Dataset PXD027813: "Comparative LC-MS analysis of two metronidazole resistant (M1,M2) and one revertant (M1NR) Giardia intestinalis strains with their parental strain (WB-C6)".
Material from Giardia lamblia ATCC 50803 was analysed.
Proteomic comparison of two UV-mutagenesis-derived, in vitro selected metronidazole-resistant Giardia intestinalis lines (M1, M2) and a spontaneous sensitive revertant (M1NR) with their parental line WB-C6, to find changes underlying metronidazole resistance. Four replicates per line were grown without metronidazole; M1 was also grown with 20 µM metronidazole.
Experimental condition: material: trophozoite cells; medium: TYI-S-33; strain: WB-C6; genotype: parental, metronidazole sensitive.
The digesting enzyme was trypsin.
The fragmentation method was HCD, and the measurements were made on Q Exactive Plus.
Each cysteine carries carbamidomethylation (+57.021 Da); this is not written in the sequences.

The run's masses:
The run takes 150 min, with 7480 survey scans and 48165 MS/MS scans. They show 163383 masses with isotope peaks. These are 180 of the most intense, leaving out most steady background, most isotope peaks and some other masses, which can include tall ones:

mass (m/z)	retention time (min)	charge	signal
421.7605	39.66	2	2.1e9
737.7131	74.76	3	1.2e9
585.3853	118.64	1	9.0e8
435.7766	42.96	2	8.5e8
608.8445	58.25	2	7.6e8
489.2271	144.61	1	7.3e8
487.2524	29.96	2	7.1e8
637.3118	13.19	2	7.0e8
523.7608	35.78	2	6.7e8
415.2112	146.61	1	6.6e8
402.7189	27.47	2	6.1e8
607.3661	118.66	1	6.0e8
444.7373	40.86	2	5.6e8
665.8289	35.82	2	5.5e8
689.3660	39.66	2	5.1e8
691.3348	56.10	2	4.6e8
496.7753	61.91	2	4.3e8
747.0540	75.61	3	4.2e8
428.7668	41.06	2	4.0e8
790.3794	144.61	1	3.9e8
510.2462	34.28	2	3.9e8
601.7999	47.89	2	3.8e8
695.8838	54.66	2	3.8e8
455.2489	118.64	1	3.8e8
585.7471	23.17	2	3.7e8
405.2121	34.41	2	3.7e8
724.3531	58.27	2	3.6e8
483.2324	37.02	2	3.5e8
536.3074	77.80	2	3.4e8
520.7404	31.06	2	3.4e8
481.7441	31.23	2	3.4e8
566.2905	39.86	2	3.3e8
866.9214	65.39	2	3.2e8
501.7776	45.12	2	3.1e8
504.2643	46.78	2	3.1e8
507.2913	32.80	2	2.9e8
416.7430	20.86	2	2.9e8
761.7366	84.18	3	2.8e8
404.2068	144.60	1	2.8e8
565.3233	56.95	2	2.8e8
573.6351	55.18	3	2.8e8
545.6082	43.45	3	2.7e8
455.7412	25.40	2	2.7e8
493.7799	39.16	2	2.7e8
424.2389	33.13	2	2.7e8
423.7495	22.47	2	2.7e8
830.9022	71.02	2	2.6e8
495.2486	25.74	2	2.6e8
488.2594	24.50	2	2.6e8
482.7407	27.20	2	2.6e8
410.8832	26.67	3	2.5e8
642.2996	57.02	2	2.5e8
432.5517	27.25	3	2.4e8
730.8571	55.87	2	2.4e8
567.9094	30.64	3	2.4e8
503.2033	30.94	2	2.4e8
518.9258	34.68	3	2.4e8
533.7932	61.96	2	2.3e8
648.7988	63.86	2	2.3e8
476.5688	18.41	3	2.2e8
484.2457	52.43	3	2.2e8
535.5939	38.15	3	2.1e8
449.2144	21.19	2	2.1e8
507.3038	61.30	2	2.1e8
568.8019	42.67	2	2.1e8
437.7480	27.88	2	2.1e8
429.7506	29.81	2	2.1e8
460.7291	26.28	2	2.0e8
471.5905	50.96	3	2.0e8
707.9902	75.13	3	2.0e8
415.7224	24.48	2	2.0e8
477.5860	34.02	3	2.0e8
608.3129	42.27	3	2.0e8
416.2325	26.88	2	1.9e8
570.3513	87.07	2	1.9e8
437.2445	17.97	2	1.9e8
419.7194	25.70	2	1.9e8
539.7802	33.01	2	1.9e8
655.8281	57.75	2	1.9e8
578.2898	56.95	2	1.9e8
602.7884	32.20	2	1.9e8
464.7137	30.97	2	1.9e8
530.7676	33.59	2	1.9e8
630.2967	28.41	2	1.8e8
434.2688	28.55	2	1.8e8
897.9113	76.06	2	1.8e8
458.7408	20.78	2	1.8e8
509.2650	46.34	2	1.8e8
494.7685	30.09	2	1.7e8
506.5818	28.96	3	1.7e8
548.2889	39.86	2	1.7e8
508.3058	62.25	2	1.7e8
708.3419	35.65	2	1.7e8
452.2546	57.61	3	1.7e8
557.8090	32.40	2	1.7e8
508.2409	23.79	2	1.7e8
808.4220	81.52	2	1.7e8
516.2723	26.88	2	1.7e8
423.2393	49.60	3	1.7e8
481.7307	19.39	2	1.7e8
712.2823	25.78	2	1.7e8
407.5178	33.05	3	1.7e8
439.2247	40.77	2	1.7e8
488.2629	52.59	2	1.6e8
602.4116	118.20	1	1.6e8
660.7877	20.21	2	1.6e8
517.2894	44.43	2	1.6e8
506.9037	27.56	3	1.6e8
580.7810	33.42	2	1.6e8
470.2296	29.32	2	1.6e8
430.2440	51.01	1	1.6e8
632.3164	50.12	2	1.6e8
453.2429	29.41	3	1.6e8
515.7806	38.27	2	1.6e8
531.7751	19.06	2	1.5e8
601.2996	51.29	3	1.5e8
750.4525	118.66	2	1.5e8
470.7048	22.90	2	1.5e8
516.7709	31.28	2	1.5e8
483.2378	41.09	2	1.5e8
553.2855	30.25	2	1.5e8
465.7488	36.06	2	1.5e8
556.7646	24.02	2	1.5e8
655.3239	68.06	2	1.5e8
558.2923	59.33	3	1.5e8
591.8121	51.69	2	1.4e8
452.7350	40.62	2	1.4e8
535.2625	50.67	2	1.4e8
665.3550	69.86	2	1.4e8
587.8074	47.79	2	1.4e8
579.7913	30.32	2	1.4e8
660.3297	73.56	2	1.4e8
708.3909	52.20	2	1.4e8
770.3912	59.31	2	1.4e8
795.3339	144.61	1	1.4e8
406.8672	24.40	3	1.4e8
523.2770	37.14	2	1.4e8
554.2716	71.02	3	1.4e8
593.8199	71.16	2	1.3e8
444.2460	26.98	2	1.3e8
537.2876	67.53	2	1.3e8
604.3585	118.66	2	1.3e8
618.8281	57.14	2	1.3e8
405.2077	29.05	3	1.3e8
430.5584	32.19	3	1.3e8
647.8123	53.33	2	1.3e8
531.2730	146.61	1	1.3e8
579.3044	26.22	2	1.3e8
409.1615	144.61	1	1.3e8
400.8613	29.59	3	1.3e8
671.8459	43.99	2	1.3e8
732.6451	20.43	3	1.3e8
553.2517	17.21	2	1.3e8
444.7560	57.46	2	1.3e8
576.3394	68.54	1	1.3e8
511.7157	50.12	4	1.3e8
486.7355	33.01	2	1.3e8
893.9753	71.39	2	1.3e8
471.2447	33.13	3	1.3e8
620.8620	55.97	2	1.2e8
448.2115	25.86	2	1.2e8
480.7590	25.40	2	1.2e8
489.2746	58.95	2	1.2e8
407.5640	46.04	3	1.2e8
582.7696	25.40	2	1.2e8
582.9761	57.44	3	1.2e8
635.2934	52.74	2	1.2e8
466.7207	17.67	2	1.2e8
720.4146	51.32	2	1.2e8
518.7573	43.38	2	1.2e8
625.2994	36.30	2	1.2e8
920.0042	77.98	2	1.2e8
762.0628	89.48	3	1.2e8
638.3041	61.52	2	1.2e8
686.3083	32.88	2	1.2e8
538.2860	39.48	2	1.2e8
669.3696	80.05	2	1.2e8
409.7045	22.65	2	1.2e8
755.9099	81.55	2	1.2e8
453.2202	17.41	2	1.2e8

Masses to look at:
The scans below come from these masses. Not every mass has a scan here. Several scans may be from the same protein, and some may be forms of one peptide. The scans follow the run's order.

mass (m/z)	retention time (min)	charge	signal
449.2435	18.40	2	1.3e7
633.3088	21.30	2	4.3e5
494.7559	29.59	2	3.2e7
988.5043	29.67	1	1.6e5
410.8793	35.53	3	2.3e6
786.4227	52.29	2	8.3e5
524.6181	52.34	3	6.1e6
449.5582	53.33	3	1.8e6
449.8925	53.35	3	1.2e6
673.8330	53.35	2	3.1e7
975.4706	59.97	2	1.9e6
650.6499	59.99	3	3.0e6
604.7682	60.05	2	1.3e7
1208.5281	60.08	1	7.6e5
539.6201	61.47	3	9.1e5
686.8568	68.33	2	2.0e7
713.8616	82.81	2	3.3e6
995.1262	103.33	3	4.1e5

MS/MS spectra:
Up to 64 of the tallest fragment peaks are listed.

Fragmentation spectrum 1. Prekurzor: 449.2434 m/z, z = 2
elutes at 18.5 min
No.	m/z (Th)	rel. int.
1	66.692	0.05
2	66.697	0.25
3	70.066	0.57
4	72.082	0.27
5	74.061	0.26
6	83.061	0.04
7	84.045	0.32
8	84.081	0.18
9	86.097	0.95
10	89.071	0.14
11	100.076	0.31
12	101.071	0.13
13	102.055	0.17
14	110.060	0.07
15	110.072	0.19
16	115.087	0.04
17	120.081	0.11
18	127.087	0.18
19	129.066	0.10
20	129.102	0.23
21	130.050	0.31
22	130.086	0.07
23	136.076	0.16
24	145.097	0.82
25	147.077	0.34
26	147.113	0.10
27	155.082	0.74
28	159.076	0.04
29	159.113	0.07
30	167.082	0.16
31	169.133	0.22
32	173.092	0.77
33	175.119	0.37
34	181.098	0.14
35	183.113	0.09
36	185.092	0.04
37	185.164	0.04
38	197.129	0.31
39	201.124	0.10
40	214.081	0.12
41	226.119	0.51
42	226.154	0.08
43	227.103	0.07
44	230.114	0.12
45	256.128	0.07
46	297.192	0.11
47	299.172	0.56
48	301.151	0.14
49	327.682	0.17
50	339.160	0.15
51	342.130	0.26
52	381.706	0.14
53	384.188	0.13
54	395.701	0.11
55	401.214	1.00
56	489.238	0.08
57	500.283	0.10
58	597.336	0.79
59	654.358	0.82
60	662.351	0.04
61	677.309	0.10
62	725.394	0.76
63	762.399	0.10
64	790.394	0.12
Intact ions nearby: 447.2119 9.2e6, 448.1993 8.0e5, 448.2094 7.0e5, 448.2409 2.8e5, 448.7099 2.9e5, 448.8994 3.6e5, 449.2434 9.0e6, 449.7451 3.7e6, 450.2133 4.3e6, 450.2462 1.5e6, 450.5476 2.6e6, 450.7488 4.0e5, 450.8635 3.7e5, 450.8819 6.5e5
Peak annotations: 70.066 is immonium P, 72.082 is immonium V, 74.061 is immonium T, 84.045 is immonium E-H2O, 101.071 is int. AG-CO, 102.055 is immonium E, 129.066 is int. AG, 145.097 is a2, 155.082 is b2-H2O, 169.133 is int. PV-CO, 173.092 is b2, 175.119 is y1, 197.129 is int. PV, 226.119 is b3-H2O, 227.103 is int. PE, 230.114 is int. TAG, 299.172 is y5²⁺, 301.151 is b4, 327.682 is y6²⁺, 384.188 is y3-NH3, 401.214 is y3, 500.283 is y4, 597.336 is y5, 654.358 is y6, 725.394 is y7
Best hit: ATAGPVPER
Estimated probability: 99%
Other contenders: none found
From: Ribosomal protein L35 (GL50803_6133, A0ABF7PHF0)

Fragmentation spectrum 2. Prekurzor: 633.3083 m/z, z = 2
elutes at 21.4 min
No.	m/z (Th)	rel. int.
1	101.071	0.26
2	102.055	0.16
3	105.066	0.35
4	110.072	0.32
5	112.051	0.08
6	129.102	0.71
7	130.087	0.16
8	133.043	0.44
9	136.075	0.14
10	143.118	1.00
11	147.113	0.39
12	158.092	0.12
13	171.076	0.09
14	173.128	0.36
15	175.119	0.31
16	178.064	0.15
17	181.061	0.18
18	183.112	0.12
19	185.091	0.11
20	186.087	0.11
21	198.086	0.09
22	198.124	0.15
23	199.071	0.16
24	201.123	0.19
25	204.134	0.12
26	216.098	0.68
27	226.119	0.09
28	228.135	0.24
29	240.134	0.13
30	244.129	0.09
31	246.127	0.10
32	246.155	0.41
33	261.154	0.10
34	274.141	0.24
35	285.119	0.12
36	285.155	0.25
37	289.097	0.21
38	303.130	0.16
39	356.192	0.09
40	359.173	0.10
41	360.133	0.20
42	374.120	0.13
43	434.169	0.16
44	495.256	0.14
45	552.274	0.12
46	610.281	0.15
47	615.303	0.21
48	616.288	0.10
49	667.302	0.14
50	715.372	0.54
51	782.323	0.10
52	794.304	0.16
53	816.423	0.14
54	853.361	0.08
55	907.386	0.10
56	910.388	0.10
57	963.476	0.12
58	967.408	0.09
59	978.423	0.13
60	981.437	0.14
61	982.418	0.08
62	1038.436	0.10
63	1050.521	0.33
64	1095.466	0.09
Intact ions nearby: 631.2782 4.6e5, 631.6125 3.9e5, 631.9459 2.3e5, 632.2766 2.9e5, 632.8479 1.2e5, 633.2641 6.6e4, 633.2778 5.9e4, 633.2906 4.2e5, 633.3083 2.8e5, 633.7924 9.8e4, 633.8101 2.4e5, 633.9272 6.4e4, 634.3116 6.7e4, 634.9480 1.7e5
Peak annotations: 101.071 is immonium Q, 129.102 is y1-H2O, 130.087 is y1-NH3, 147.113 is y1, 198.086 is b2-H2O, 199.071 is b2-NH3, 216.098 is b2, 244.129 is y2-NH3, 261.154 is y2, 285.119 is b3-H2O, 303.130 is b3, 715.372 is y6, 816.423 is y7, 1050.521 is y9
Best hit: SQSFTPTQQNK
Estimated probability: 99%
Other contenders: none found
From: Uncharacterized protein (GL50803_0023447, A8BK19)

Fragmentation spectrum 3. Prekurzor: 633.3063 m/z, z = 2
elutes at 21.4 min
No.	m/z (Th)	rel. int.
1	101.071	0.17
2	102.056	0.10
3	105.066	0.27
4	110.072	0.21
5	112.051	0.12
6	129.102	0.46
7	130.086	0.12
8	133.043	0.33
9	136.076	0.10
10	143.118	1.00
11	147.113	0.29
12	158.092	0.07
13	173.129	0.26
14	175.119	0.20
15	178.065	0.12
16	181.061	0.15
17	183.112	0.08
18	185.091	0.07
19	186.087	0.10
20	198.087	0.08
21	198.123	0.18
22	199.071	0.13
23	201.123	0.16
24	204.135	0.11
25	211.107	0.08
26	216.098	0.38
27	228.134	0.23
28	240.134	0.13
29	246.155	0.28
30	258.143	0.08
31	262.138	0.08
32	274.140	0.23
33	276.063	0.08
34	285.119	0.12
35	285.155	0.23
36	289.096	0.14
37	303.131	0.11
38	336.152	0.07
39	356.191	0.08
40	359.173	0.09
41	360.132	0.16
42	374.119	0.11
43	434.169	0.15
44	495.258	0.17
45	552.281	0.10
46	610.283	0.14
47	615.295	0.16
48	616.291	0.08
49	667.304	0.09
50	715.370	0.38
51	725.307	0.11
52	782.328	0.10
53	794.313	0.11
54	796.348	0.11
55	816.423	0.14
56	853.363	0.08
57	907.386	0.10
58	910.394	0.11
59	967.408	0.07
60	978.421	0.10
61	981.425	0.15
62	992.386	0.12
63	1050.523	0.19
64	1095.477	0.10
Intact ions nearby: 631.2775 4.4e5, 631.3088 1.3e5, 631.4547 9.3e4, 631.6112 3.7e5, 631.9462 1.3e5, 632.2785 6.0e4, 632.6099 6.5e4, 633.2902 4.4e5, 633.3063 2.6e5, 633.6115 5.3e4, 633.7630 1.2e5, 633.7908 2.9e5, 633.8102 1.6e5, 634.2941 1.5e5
The same precursor as scan 2 and at about the same time. The peaks in common include scan 2's b2, b3, y1, y6, y7 and y9.
Peak annotations: 101.071 is immonium Q, 129.102 is y1-H2O, 130.086 is y1-NH3, 147.113 is y1, 198.087 is b2-H2O, 199.071 is b2-NH3, 216.098 is b2, 285.119 is b3-H2O, 303.131 is b3, 715.370 is y6, 816.423 is y7, 1050.523 is y9
Best hit: SQSFTPTQQNK
Estimated probability: 90%
Other contenders: none found
From: Uncharacterized protein (GL50803_0023447, A8BK19)

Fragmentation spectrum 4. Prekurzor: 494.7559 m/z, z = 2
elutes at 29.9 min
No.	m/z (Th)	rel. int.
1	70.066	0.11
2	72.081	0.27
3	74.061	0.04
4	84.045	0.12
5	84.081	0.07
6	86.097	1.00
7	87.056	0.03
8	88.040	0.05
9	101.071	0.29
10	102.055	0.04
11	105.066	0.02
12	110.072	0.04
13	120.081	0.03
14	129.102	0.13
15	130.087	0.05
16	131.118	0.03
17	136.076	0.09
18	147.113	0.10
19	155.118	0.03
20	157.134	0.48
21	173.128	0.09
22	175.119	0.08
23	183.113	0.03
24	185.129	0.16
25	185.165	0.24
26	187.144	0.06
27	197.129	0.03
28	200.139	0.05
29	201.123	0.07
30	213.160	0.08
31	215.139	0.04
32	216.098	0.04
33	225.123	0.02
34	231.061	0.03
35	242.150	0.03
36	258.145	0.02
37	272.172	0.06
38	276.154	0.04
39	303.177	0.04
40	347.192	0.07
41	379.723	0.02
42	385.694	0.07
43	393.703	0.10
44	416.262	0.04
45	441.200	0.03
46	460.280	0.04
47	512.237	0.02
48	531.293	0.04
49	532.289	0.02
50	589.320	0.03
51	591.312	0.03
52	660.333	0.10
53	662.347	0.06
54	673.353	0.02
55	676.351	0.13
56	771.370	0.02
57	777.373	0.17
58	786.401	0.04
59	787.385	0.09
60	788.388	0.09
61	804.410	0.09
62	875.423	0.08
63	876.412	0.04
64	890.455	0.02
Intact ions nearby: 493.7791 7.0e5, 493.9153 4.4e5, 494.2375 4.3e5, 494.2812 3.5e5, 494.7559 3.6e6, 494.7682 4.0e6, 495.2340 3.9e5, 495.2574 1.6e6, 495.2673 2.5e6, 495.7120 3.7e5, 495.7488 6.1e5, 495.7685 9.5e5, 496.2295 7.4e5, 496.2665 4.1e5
Peak annotations: 84.045 is immonium E-H2O, 86.097 is immonium L/I, 88.040 is immonium D, 101.071 is immonium Q, 102.055 is immonium E, 173.128 is a2, 175.119 is y1, 183.113 is b2-H2O, 201.123 is b2, 303.177 is y2, 385.694 is y6-H2O²⁺, 416.262 is y3, 441.200 is b4-NH3, 531.293 is y4, 660.333 is y5, 771.370 is y6-NH3, 788.388 is y6, 875.423 is y7
Best hit: LSQEDLQR
Estimated probability: 99%
Other contenders: none found
From: Ribosomal protein L35 (GL50803_6133, A0ABF7PHF0)

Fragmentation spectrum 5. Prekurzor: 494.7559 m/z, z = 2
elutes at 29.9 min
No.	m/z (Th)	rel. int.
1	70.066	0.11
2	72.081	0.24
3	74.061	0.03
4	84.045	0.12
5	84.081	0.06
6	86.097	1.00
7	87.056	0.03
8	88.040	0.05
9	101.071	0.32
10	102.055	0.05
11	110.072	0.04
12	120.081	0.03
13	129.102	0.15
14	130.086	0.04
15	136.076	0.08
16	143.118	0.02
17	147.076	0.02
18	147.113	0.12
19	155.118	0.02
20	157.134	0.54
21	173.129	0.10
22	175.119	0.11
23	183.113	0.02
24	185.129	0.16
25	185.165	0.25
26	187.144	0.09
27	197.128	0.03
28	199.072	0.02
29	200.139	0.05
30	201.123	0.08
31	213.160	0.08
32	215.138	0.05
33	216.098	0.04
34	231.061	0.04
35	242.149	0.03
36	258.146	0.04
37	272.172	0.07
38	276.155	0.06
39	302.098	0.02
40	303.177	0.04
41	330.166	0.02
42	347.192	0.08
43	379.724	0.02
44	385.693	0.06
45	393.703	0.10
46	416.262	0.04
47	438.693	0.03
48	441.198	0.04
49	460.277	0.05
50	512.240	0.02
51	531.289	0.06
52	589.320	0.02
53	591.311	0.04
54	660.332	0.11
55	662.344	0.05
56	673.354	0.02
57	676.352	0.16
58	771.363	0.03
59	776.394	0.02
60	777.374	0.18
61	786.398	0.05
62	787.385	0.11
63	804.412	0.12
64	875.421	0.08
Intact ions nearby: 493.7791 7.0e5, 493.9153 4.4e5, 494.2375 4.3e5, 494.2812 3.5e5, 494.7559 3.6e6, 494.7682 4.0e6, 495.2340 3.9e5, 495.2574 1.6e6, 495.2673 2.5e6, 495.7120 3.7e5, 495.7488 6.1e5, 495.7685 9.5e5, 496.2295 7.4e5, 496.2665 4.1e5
Same precursor as scan 4 and at about the same time. Recurring here: scan 4's b2, y1, y2, y3, y4, y5 and y7.
Peak annotations: 84.045 is immonium E-H2O, 86.097 is immonium L/I, 88.040 is immonium D, 101.071 is immonium Q, 102.055 is immonium E, 173.129 is a2, 175.119 is y1, 183.113 is b2-H2O, 201.123 is b2, 303.177 is y2, 385.693 is y6-H2O²⁺, 416.262 is y3, 441.198 is b4-NH3, 531.289 is y4, 660.332 is y5, 771.363 is y6-NH3, 875.421 is y7
Best hit: LSQEDLQR
Estimated probability: 98%
Other contenders: none found
From: Ribosomal protein L35 (GL50803_6133, A0ABF7PHF0)

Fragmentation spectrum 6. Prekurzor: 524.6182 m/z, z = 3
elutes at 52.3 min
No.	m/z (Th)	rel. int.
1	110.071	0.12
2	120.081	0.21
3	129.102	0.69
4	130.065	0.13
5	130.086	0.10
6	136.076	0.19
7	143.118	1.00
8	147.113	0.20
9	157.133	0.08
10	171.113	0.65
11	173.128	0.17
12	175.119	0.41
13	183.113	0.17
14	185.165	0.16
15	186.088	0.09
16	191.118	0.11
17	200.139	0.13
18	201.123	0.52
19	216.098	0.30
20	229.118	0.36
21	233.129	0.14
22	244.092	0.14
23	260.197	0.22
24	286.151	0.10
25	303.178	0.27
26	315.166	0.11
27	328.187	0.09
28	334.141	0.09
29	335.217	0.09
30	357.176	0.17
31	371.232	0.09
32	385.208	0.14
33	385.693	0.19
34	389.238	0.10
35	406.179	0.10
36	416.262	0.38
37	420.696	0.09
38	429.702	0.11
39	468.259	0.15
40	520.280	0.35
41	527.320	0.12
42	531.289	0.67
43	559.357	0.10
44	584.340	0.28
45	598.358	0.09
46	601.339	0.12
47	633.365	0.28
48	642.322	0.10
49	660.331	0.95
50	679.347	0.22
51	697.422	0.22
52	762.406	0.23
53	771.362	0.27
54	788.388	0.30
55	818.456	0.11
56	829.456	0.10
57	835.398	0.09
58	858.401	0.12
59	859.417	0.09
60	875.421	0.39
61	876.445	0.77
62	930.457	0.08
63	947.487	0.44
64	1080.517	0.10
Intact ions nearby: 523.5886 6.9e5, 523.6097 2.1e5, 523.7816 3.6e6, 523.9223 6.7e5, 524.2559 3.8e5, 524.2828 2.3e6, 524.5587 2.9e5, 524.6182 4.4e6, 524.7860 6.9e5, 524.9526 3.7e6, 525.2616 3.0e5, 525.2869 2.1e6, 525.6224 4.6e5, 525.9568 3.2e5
Against scan 4, the neutral mass is about 583.34 Da heavier. Shared peaks include scan 4's y1, y2, y3, y4, y5, y6 and y7.
Peak annotations: 175.119 is y1, 183.113 is b2-NH3, 200.139 is b2, 286.151 is y2-NH3, 303.178 is y2, 315.166 is b3, 328.187 is int. DLV, 357.176 is int. DLQ, 385.208 is int. DLVG, 385.693 is y6-H2O²⁺, 416.262 is y3, 429.702 is y7-NH3²⁺, 527.320 is b5, 531.289 is y4, 584.340 is b6, 642.322 is y5-H2O, 660.331 is y5, 697.422 is b7, 771.362 is y6-NH3, 788.388 is y6, 858.401 is y7-NH3, 875.421 is y7
Best hit: AKDLVGLSQEDLQR
Estimated probability: 99%
Other contenders: none found
From: Ribosomal protein L35 (GL50803_6133, A0ABF7PHF0)
Apparently also in the isolation window: VANEIMELK, 2+, precursor 523.78. Ions: 147.113 is y1, 171.113 is b2, 260.197 is y2, 389.238 is y3, 520.280 is y4, 633.365 is y5, 762.406 is y6, 876.445 is y7, 947.487 is y8

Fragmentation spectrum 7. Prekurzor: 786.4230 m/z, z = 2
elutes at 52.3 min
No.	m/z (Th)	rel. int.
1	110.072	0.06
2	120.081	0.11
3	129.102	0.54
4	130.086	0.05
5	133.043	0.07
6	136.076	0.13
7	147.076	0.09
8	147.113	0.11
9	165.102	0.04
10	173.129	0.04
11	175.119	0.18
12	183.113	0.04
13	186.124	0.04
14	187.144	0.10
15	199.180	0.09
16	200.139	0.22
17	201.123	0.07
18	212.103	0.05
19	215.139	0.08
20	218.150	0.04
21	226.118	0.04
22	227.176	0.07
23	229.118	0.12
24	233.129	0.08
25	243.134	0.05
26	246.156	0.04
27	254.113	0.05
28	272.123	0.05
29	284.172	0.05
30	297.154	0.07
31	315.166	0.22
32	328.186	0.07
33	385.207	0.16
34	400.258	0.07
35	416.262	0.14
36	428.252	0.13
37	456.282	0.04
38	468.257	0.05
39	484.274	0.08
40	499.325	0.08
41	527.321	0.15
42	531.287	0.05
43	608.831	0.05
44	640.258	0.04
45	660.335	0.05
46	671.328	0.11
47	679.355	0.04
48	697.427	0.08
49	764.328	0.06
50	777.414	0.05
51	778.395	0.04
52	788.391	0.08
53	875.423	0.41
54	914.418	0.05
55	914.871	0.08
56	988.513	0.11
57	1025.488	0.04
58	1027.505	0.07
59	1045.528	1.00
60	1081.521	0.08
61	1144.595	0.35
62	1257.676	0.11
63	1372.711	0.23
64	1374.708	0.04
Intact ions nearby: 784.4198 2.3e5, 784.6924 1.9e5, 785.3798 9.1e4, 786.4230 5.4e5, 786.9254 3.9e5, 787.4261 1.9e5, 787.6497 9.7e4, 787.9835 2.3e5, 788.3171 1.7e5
Same neutral mass as scan 6, in a different charge state and at about the same time. The peaks in common include that scan's b5, b7, y1, y3, y4, y5, y6 and y7.
Peak annotations: 173.129 is int. LS-CO, 175.119 is y1, 183.113 is b2-NH3, 200.139 is b2, 201.123 is int. LS, 229.118 is int. DL, 297.154 is b3-H2O, 315.166 is b3, 328.186 is int. DLV, 385.207 is int. DLVG, 400.258 is a4, 416.262 is y3, 428.252 is b4, 456.282 is int. KDLV, 499.325 is a5, 527.321 is b5, 531.287 is y4, 660.335 is y5, 697.427 is b7, 777.414 is precursor-H2O²⁺, 788.391 is y6, 875.423 is y7, 988.513 is y8, 1045.528 is y9, 1144.595 is y10, 1257.676 is y11, 1372.711 is y12
Best hit: AKDLVGLSQEDLQR
Estimated probability: 99%
Other contenders: none found
From: Ribosomal protein L35 (GL50803_6133, A0ABF7PHF0)

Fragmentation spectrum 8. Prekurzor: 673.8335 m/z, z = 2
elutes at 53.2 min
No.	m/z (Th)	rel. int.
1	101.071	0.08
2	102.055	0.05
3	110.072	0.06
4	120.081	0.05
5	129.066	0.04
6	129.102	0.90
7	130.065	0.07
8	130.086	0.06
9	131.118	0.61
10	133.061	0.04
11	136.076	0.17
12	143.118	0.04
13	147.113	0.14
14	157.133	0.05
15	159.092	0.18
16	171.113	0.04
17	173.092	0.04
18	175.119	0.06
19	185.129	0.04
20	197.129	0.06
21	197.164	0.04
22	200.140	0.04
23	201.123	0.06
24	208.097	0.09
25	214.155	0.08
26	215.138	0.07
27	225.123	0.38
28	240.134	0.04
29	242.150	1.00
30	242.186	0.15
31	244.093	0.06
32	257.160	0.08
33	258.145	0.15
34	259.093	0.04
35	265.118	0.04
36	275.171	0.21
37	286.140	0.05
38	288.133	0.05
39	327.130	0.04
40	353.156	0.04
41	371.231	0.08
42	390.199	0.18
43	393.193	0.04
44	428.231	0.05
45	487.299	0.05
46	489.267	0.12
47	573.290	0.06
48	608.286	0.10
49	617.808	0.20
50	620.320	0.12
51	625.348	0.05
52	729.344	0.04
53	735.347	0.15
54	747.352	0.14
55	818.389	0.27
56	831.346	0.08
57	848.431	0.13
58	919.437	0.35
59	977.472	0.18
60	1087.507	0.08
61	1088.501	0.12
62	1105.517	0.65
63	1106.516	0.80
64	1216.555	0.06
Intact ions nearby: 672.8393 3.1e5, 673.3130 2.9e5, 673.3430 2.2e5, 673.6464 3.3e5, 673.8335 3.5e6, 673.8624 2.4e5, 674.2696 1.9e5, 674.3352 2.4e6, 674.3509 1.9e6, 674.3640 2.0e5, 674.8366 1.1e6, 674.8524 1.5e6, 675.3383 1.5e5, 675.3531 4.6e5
Peak annotations: 101.071 is immonium Q, 102.055 is immonium E, 129.102 is y1-H2O, 130.086 is y1-NH3, 147.113 is y1, 159.092 is immonium W, 173.092 is int. TA, 214.155 is a2, 225.123 is b2-NH3, 242.150 is b2, 244.093 is int. DQ, 257.160 is y2-H2O, 258.145 is y2-NH3, 259.093 is int. EE, 275.171 is y2, 288.133 is int. WT, 390.199 is y3, 428.231 is b3, 489.267 is y4, 608.286 is y10-H2O²⁺, 747.352 is y6, 818.389 is y7, 919.437 is y8, 1087.507 is y9-H2O, 1105.517 is y9, 1216.555 is y10-NH3
Best hit: LQWTAEEVDQK
Estimated probability: 99%
Other contenders: none found
From: NADP-specific glutamate dehydrogenase (P28724)
Apparently also in the isolation window: LKEEIDNLMSR, 2+, precursor 674.35. Ions: 175.119 is y1, 242.186 is b2, 371.231 is b3, 393.193 is y3, 620.320 is y5, 735.347 is y6, 848.431 is y7, 977.472 is y8, 1106.516 is y9

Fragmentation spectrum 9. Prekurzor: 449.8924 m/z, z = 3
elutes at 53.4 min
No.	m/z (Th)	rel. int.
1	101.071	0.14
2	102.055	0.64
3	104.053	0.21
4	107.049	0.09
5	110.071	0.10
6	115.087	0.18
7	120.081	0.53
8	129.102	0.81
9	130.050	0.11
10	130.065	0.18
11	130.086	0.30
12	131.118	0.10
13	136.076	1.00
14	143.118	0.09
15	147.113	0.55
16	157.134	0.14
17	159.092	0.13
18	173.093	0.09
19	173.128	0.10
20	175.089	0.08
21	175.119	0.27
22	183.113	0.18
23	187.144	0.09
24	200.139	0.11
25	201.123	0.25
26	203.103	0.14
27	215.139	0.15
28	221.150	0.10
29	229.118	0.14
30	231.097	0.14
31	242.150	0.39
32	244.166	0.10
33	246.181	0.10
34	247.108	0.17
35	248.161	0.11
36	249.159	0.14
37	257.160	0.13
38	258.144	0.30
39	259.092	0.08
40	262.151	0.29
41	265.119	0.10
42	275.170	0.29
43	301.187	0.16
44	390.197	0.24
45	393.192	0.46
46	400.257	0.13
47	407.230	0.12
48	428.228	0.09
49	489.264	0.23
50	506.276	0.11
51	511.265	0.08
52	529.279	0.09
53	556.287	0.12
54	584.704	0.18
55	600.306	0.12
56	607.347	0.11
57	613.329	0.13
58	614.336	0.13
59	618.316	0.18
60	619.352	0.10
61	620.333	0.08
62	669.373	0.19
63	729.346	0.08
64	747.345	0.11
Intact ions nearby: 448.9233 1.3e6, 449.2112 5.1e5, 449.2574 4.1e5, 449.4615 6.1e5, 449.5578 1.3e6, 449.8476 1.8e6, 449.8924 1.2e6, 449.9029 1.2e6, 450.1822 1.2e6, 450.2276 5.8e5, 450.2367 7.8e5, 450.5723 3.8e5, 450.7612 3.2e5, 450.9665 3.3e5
Peak annotations: 101.071 is immonium Q, 102.055 is immonium E, 129.102 is y1-H2O, 130.086 is y1-NH3, 147.113 is y1, 159.092 is immonium W, 242.150 is b2, 257.160 is y2-H2O, 258.144 is y2-NH3, 275.170 is y2, 390.197 is y3, 428.228 is b3, 489.264 is y4, 511.265 is b4-H2O, 529.279 is b4, 600.306 is b5, 618.316 is y5, 729.346 is b6, 747.345 is y6
Best hit: LQWTAEEVDQK via the M+1 peak
Estimated probability: 99%
Other contenders: none found
From: NADP-specific glutamate dehydrogenase (P28724)

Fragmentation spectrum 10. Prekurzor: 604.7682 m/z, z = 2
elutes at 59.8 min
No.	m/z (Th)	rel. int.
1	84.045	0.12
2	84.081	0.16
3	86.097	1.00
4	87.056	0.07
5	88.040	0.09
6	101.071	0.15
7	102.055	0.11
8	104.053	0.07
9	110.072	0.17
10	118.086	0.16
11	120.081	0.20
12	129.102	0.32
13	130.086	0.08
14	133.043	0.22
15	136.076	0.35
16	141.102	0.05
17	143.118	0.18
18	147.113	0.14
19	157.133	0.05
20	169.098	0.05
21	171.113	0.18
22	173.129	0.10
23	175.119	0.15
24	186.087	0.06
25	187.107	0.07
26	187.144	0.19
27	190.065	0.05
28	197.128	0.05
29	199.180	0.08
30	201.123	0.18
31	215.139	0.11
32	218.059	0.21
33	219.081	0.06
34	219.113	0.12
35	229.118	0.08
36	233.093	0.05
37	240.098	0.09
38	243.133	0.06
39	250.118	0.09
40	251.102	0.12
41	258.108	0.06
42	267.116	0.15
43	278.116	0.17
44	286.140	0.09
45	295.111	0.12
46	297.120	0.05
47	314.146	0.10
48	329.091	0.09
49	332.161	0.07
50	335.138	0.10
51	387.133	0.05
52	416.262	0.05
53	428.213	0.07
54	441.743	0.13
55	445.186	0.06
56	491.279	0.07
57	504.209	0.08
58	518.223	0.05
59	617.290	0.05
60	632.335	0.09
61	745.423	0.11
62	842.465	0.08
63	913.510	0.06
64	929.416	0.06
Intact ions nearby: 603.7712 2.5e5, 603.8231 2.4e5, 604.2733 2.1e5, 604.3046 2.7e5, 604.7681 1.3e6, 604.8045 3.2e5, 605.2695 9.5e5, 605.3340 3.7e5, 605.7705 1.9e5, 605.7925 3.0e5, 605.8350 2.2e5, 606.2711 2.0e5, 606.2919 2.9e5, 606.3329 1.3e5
Peak annotations: 84.045 is immonium E-H2O, 86.097 is immonium L/I, 88.040 is immonium D, 101.071 is immonium Q, 102.055 is immonium E, 104.053 is immonium M, 118.086 is y1, 133.043 is immonium C(cam), 143.118 is a2, 171.113 is b2, 278.116 is y2, 286.140 is b3, 332.161 is int. SMI, 335.138 is y3, 428.213 is int. IEQG, 445.186 is y4-H2O, 504.209 is b5, 617.290 is b6
Best hit: VADSMIEQGCV
Estimated probability: 99%
Other contenders: none found
From: NADP-specific glutamate dehydrogenase (P28724)

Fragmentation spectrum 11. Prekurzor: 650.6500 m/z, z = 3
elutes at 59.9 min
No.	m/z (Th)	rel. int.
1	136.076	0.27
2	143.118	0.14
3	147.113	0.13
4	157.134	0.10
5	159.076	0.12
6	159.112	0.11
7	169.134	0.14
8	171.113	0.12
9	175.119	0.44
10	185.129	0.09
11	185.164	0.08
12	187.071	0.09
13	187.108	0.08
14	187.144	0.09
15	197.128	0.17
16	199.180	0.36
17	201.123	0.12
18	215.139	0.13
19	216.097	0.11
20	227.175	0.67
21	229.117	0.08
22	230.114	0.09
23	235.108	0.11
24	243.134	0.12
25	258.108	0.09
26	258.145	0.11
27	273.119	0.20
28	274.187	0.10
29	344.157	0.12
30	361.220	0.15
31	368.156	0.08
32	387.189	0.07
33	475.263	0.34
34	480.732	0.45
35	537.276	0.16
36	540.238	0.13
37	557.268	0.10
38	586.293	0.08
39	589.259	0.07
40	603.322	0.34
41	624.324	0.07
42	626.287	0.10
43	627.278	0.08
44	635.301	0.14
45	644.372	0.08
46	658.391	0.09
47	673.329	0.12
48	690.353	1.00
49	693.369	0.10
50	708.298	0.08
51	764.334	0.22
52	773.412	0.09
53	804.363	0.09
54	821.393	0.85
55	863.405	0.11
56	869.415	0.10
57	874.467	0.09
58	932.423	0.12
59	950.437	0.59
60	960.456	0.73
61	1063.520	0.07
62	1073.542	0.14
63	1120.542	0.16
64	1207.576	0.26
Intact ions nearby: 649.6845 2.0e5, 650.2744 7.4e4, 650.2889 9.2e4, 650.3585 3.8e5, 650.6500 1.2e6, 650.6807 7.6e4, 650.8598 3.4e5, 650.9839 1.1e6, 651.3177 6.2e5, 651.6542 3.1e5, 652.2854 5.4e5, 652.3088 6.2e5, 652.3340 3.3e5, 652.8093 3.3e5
Peak annotations: 143.118 is int. GL-CO, 159.076 is b2, 159.112 is int. VS-CO, 171.113 is int. GL, 175.119 is y1, 187.108 is int. VS, 215.139 is int. LE-CO, 216.097 is int. SQ, 243.134 is int. LE, 258.145 is int. SGL, 273.119 is b3, 274.187 is y2, 344.157 is b4, 361.220 is y3, 387.189 is int. SGLE, 475.263 is y4, 540.238 is b7-NH3, 557.268 is b7, 586.293 is y5-NH3, 603.322 is y5, 626.287 is b8-H2O, 627.278 is b8-NH3, 673.329 is y6-NH3, 690.353 is y6, 804.363 is y7-NH3, 821.393 is y7, 869.415 is b11-H2O, 932.423 is y8-H2O, 950.437 is y8, 1063.520 is y9, 1120.542 is y10, 1207.576 is y11
Best hit: ASNAGGVSVSGLEMSQNSVR
Estimated probability: 99%
Other contenders: none found
From: NADP-specific glutamate dehydrogenase (P28724)
Apparently also in the isolation window: ILLPVEACQTR, 2+, precursor 650.36. Ions: 227.175 is b2, 764.334 is y6, 863.405 is y7, 960.456 is y8, 1073.542 is y9

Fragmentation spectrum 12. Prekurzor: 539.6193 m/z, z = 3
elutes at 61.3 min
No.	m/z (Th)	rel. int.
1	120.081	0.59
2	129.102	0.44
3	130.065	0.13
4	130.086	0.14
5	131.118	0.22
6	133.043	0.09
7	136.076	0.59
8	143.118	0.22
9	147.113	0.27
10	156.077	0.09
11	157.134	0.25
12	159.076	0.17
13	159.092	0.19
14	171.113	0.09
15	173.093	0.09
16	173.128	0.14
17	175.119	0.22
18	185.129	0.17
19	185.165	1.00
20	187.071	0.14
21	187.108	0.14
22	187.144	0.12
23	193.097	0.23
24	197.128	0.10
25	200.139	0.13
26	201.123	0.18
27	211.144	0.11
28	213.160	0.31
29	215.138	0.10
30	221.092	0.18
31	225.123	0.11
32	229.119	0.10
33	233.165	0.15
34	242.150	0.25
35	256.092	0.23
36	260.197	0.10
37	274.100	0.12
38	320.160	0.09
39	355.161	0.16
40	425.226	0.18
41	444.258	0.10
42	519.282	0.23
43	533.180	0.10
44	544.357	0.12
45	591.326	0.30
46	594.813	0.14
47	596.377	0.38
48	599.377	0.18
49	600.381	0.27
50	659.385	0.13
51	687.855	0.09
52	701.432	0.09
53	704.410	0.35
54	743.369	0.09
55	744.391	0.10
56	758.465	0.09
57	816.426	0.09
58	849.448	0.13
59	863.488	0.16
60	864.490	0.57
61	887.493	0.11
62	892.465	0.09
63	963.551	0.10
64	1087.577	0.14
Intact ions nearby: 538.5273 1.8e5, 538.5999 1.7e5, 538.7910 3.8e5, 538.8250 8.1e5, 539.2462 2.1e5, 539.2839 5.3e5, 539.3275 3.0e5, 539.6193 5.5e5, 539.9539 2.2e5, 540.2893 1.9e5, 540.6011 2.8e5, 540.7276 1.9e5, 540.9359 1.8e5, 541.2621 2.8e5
Peak annotations: 159.092 is immonium W, 175.119 is y1, 200.139 is y3-NH3²⁺, 225.123 is b2-NH3, 242.150 is b2, 544.357 is y4, 594.813 is y10²⁺, 659.385 is y5, 687.855 is y11²⁺, 743.369 is y12-NH3²⁺, 887.493 is y7, 1087.577 is y9
Best hit: LQWTAEEVDQKLR via the M+1 peak
Estimated probability: 99%
Other contenders: none found
From: NADP-specific glutamate dehydrogenase (P28724)

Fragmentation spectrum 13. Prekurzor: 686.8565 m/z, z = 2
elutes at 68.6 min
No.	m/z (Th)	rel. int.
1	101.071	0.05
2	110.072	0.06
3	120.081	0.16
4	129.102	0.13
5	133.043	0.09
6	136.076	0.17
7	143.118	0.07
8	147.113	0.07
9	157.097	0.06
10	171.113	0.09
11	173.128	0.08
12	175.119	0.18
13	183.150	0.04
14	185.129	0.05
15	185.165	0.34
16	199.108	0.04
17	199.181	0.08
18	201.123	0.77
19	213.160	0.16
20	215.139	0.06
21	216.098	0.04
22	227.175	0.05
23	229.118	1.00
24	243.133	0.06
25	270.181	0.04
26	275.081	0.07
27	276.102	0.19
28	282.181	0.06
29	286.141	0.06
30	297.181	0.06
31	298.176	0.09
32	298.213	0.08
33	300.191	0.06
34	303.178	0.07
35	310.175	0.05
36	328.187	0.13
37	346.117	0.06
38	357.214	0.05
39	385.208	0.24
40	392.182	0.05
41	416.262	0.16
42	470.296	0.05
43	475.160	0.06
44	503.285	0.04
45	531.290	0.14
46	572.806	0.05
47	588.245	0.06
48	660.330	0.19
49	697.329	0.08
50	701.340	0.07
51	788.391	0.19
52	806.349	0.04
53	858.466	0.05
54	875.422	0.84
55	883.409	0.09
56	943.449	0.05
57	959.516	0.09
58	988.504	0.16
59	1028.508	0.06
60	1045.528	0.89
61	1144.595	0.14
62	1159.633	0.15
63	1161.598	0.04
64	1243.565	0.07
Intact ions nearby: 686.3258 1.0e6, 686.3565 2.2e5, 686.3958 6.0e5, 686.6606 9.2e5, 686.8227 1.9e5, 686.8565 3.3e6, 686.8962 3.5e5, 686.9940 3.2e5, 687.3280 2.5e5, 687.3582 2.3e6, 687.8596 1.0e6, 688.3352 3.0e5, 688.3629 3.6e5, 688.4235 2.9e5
Against scan 7, the neutral mass is about 199.13 Da lighter. The peaks in common include scan 7's y3, y4, y5, y6, y7, y8, y9 and y10. Shifted by that mass: that scan's b4 to 229.118 (b2 here), b5 to 328.187 (b3 here).
Peak annotations: 101.071 is immonium Q, 129.102 is int. VG-CO, 143.118 is int. GL-CO, 157.097 is int. VG, 171.113 is int. GL, 175.119 is y1, 185.165 is int. LV-CO, 201.123 is a2, 213.160 is int. LV, 216.098 is int. SQ, 229.118 is b2, 270.181 is int. LVG, 300.191 is a3, 303.178 is y2, 310.175 is b3-H2O, 328.187 is b3, 357.214 is a4, 385.208 is b4, 416.262 is y3, 531.290 is y4, 572.806 is y10²⁺, 660.330 is y5, 788.391 is y6, 875.422 is y7, 988.504 is y8, 1028.508 is y9-NH3, 1045.528 is y9, 1144.595 is y10
Best hit: DLVGLSQEDLQR
Estimated probability: 99%
Other contenders: none found
From: Ribosomal protein L35 (GL50803_6133, A0ABF7PHF0)

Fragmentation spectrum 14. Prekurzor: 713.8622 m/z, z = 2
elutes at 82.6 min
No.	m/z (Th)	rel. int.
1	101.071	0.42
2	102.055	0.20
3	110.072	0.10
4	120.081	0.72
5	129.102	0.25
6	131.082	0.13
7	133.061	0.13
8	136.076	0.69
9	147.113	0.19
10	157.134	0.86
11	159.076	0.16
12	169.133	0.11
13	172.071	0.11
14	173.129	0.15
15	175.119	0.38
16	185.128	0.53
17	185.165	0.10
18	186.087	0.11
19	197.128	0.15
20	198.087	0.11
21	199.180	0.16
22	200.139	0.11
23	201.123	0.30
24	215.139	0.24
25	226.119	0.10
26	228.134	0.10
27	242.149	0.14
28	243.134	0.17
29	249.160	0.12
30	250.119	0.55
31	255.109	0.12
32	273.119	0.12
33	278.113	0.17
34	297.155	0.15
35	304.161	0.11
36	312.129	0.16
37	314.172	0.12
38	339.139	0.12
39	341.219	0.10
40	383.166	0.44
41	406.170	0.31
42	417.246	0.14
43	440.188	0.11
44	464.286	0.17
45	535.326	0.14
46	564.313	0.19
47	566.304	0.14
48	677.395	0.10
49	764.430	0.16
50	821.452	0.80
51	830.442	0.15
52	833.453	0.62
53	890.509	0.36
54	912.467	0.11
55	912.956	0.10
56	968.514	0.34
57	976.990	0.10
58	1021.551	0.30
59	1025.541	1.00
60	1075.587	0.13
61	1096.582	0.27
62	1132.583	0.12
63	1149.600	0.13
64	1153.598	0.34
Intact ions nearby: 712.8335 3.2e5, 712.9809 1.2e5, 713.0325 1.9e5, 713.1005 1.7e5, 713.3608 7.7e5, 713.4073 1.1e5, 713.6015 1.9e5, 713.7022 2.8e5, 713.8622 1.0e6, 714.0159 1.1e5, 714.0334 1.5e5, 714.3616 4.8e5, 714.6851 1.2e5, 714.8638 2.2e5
Peak annotations: 101.071 is immonium Q, 120.081 is immonium F, 129.102 is y1-H2O, 136.076 is immonium Y, 147.113 is y1, 242.149 is int. IAG, 250.119 is a2, 278.113 is b2, 406.170 is b3, 417.246 is y8²⁺, 464.286 is y4, 535.326 is y5, 890.509 is y9, 1021.551 is y10, 1132.583 is y11-NH3, 1149.600 is y11
Best hit: NYQMGANIAGFLK
Estimated probability: 99%
Other contenders: none found
From: NADP-specific glutamate dehydrogenase (P28724)

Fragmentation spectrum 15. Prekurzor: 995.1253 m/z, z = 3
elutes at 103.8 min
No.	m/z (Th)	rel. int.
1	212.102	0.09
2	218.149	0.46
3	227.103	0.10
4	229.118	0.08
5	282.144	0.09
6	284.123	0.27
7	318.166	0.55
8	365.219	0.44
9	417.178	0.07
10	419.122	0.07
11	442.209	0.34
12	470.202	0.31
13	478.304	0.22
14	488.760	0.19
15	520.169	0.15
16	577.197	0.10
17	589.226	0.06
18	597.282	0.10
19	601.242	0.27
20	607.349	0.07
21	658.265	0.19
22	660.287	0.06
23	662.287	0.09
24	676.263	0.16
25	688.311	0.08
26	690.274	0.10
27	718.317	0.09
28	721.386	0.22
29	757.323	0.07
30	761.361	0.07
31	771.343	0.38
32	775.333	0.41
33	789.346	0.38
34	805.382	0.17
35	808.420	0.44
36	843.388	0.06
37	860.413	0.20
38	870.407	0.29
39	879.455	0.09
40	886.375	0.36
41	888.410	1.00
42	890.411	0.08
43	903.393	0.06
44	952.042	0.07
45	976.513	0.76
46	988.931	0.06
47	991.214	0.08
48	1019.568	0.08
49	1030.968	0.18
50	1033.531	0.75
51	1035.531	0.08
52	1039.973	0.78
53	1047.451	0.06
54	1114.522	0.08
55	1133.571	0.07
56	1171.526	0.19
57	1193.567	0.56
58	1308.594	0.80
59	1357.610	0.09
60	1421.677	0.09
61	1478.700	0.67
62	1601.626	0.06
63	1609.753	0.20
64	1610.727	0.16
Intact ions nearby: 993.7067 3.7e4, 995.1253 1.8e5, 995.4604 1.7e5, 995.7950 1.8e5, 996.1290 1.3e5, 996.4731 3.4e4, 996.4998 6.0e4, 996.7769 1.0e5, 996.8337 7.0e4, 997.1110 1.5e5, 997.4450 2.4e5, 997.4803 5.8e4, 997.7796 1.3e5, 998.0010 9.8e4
Peak annotations: none made
Best hit: unidentified

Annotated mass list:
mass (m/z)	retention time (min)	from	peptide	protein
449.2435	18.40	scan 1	ATAGPVPER	Ribosomal protein L35 (A0ABF7PHF0)
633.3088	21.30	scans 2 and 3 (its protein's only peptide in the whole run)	SQSFTPTQQNK	Uncharacterized protein (A8BK19) (rests on one peptide)
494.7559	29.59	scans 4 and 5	LSQEDLQR	Ribosomal protein L35 (A0ABF7PHF0)
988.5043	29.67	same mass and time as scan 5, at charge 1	LSQEDLQR	Ribosomal protein L35 (A0ABF7PHF0)
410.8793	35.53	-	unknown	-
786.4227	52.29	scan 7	AKDLVGLSQEDLQR	Ribosomal protein L35 (A0ABF7PHF0)
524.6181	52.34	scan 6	AKDLVGLSQEDLQR	Ribosomal protein L35 (A0ABF7PHF0)
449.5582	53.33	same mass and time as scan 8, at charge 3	LQWTAEEVDQK	NADP-specific glutamate dehydrogenase (P28724)
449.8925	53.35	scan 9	LQWTAEEVDQK via the M+1 peak	NADP-specific glutamate dehydrogenase (P28724)
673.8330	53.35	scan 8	LQWTAEEVDQK	NADP-specific glutamate dehydrogenase (P28724)
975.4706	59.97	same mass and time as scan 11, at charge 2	ASNAGGVSVSGLEMSQNSVR	NADP-specific glutamate dehydrogenase (P28724)
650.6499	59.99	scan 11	ASNAGGVSVSGLEMSQNSVR	NADP-specific glutamate dehydrogenase (P28724)
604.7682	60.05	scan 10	VADSMIEQGCV	NADP-specific glutamate dehydrogenase (P28724)
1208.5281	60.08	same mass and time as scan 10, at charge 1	VADSMIEQGCV	NADP-specific glutamate dehydrogenase (P28724)
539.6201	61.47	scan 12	LQWTAEEVDQKLR via the M+1 peak	NADP-specific glutamate dehydrogenase (P28724)
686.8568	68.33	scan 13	DLVGLSQEDLQR	Ribosomal protein L35 (A0ABF7PHF0)
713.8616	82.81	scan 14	NYQMGANIAGFLK	NADP-specific glutamate dehydrogenase (P28724)
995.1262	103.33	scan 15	unknown	-

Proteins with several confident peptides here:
- Scans 1, 4, 5, 6, 7 and 13: 4 peptides of Ribosomal protein L35 (GL50803_6133, A0ABF7PHF0). These scans cover residues 34-47 and 64-72 of its 152 residues.
- Scans 8, 9, 10, 11, 12 and 14: 5 peptides of NADP-specific glutamate dehydrogenase (P28724). These scans cover residues 372-404 and 426-449 of its 449 residues.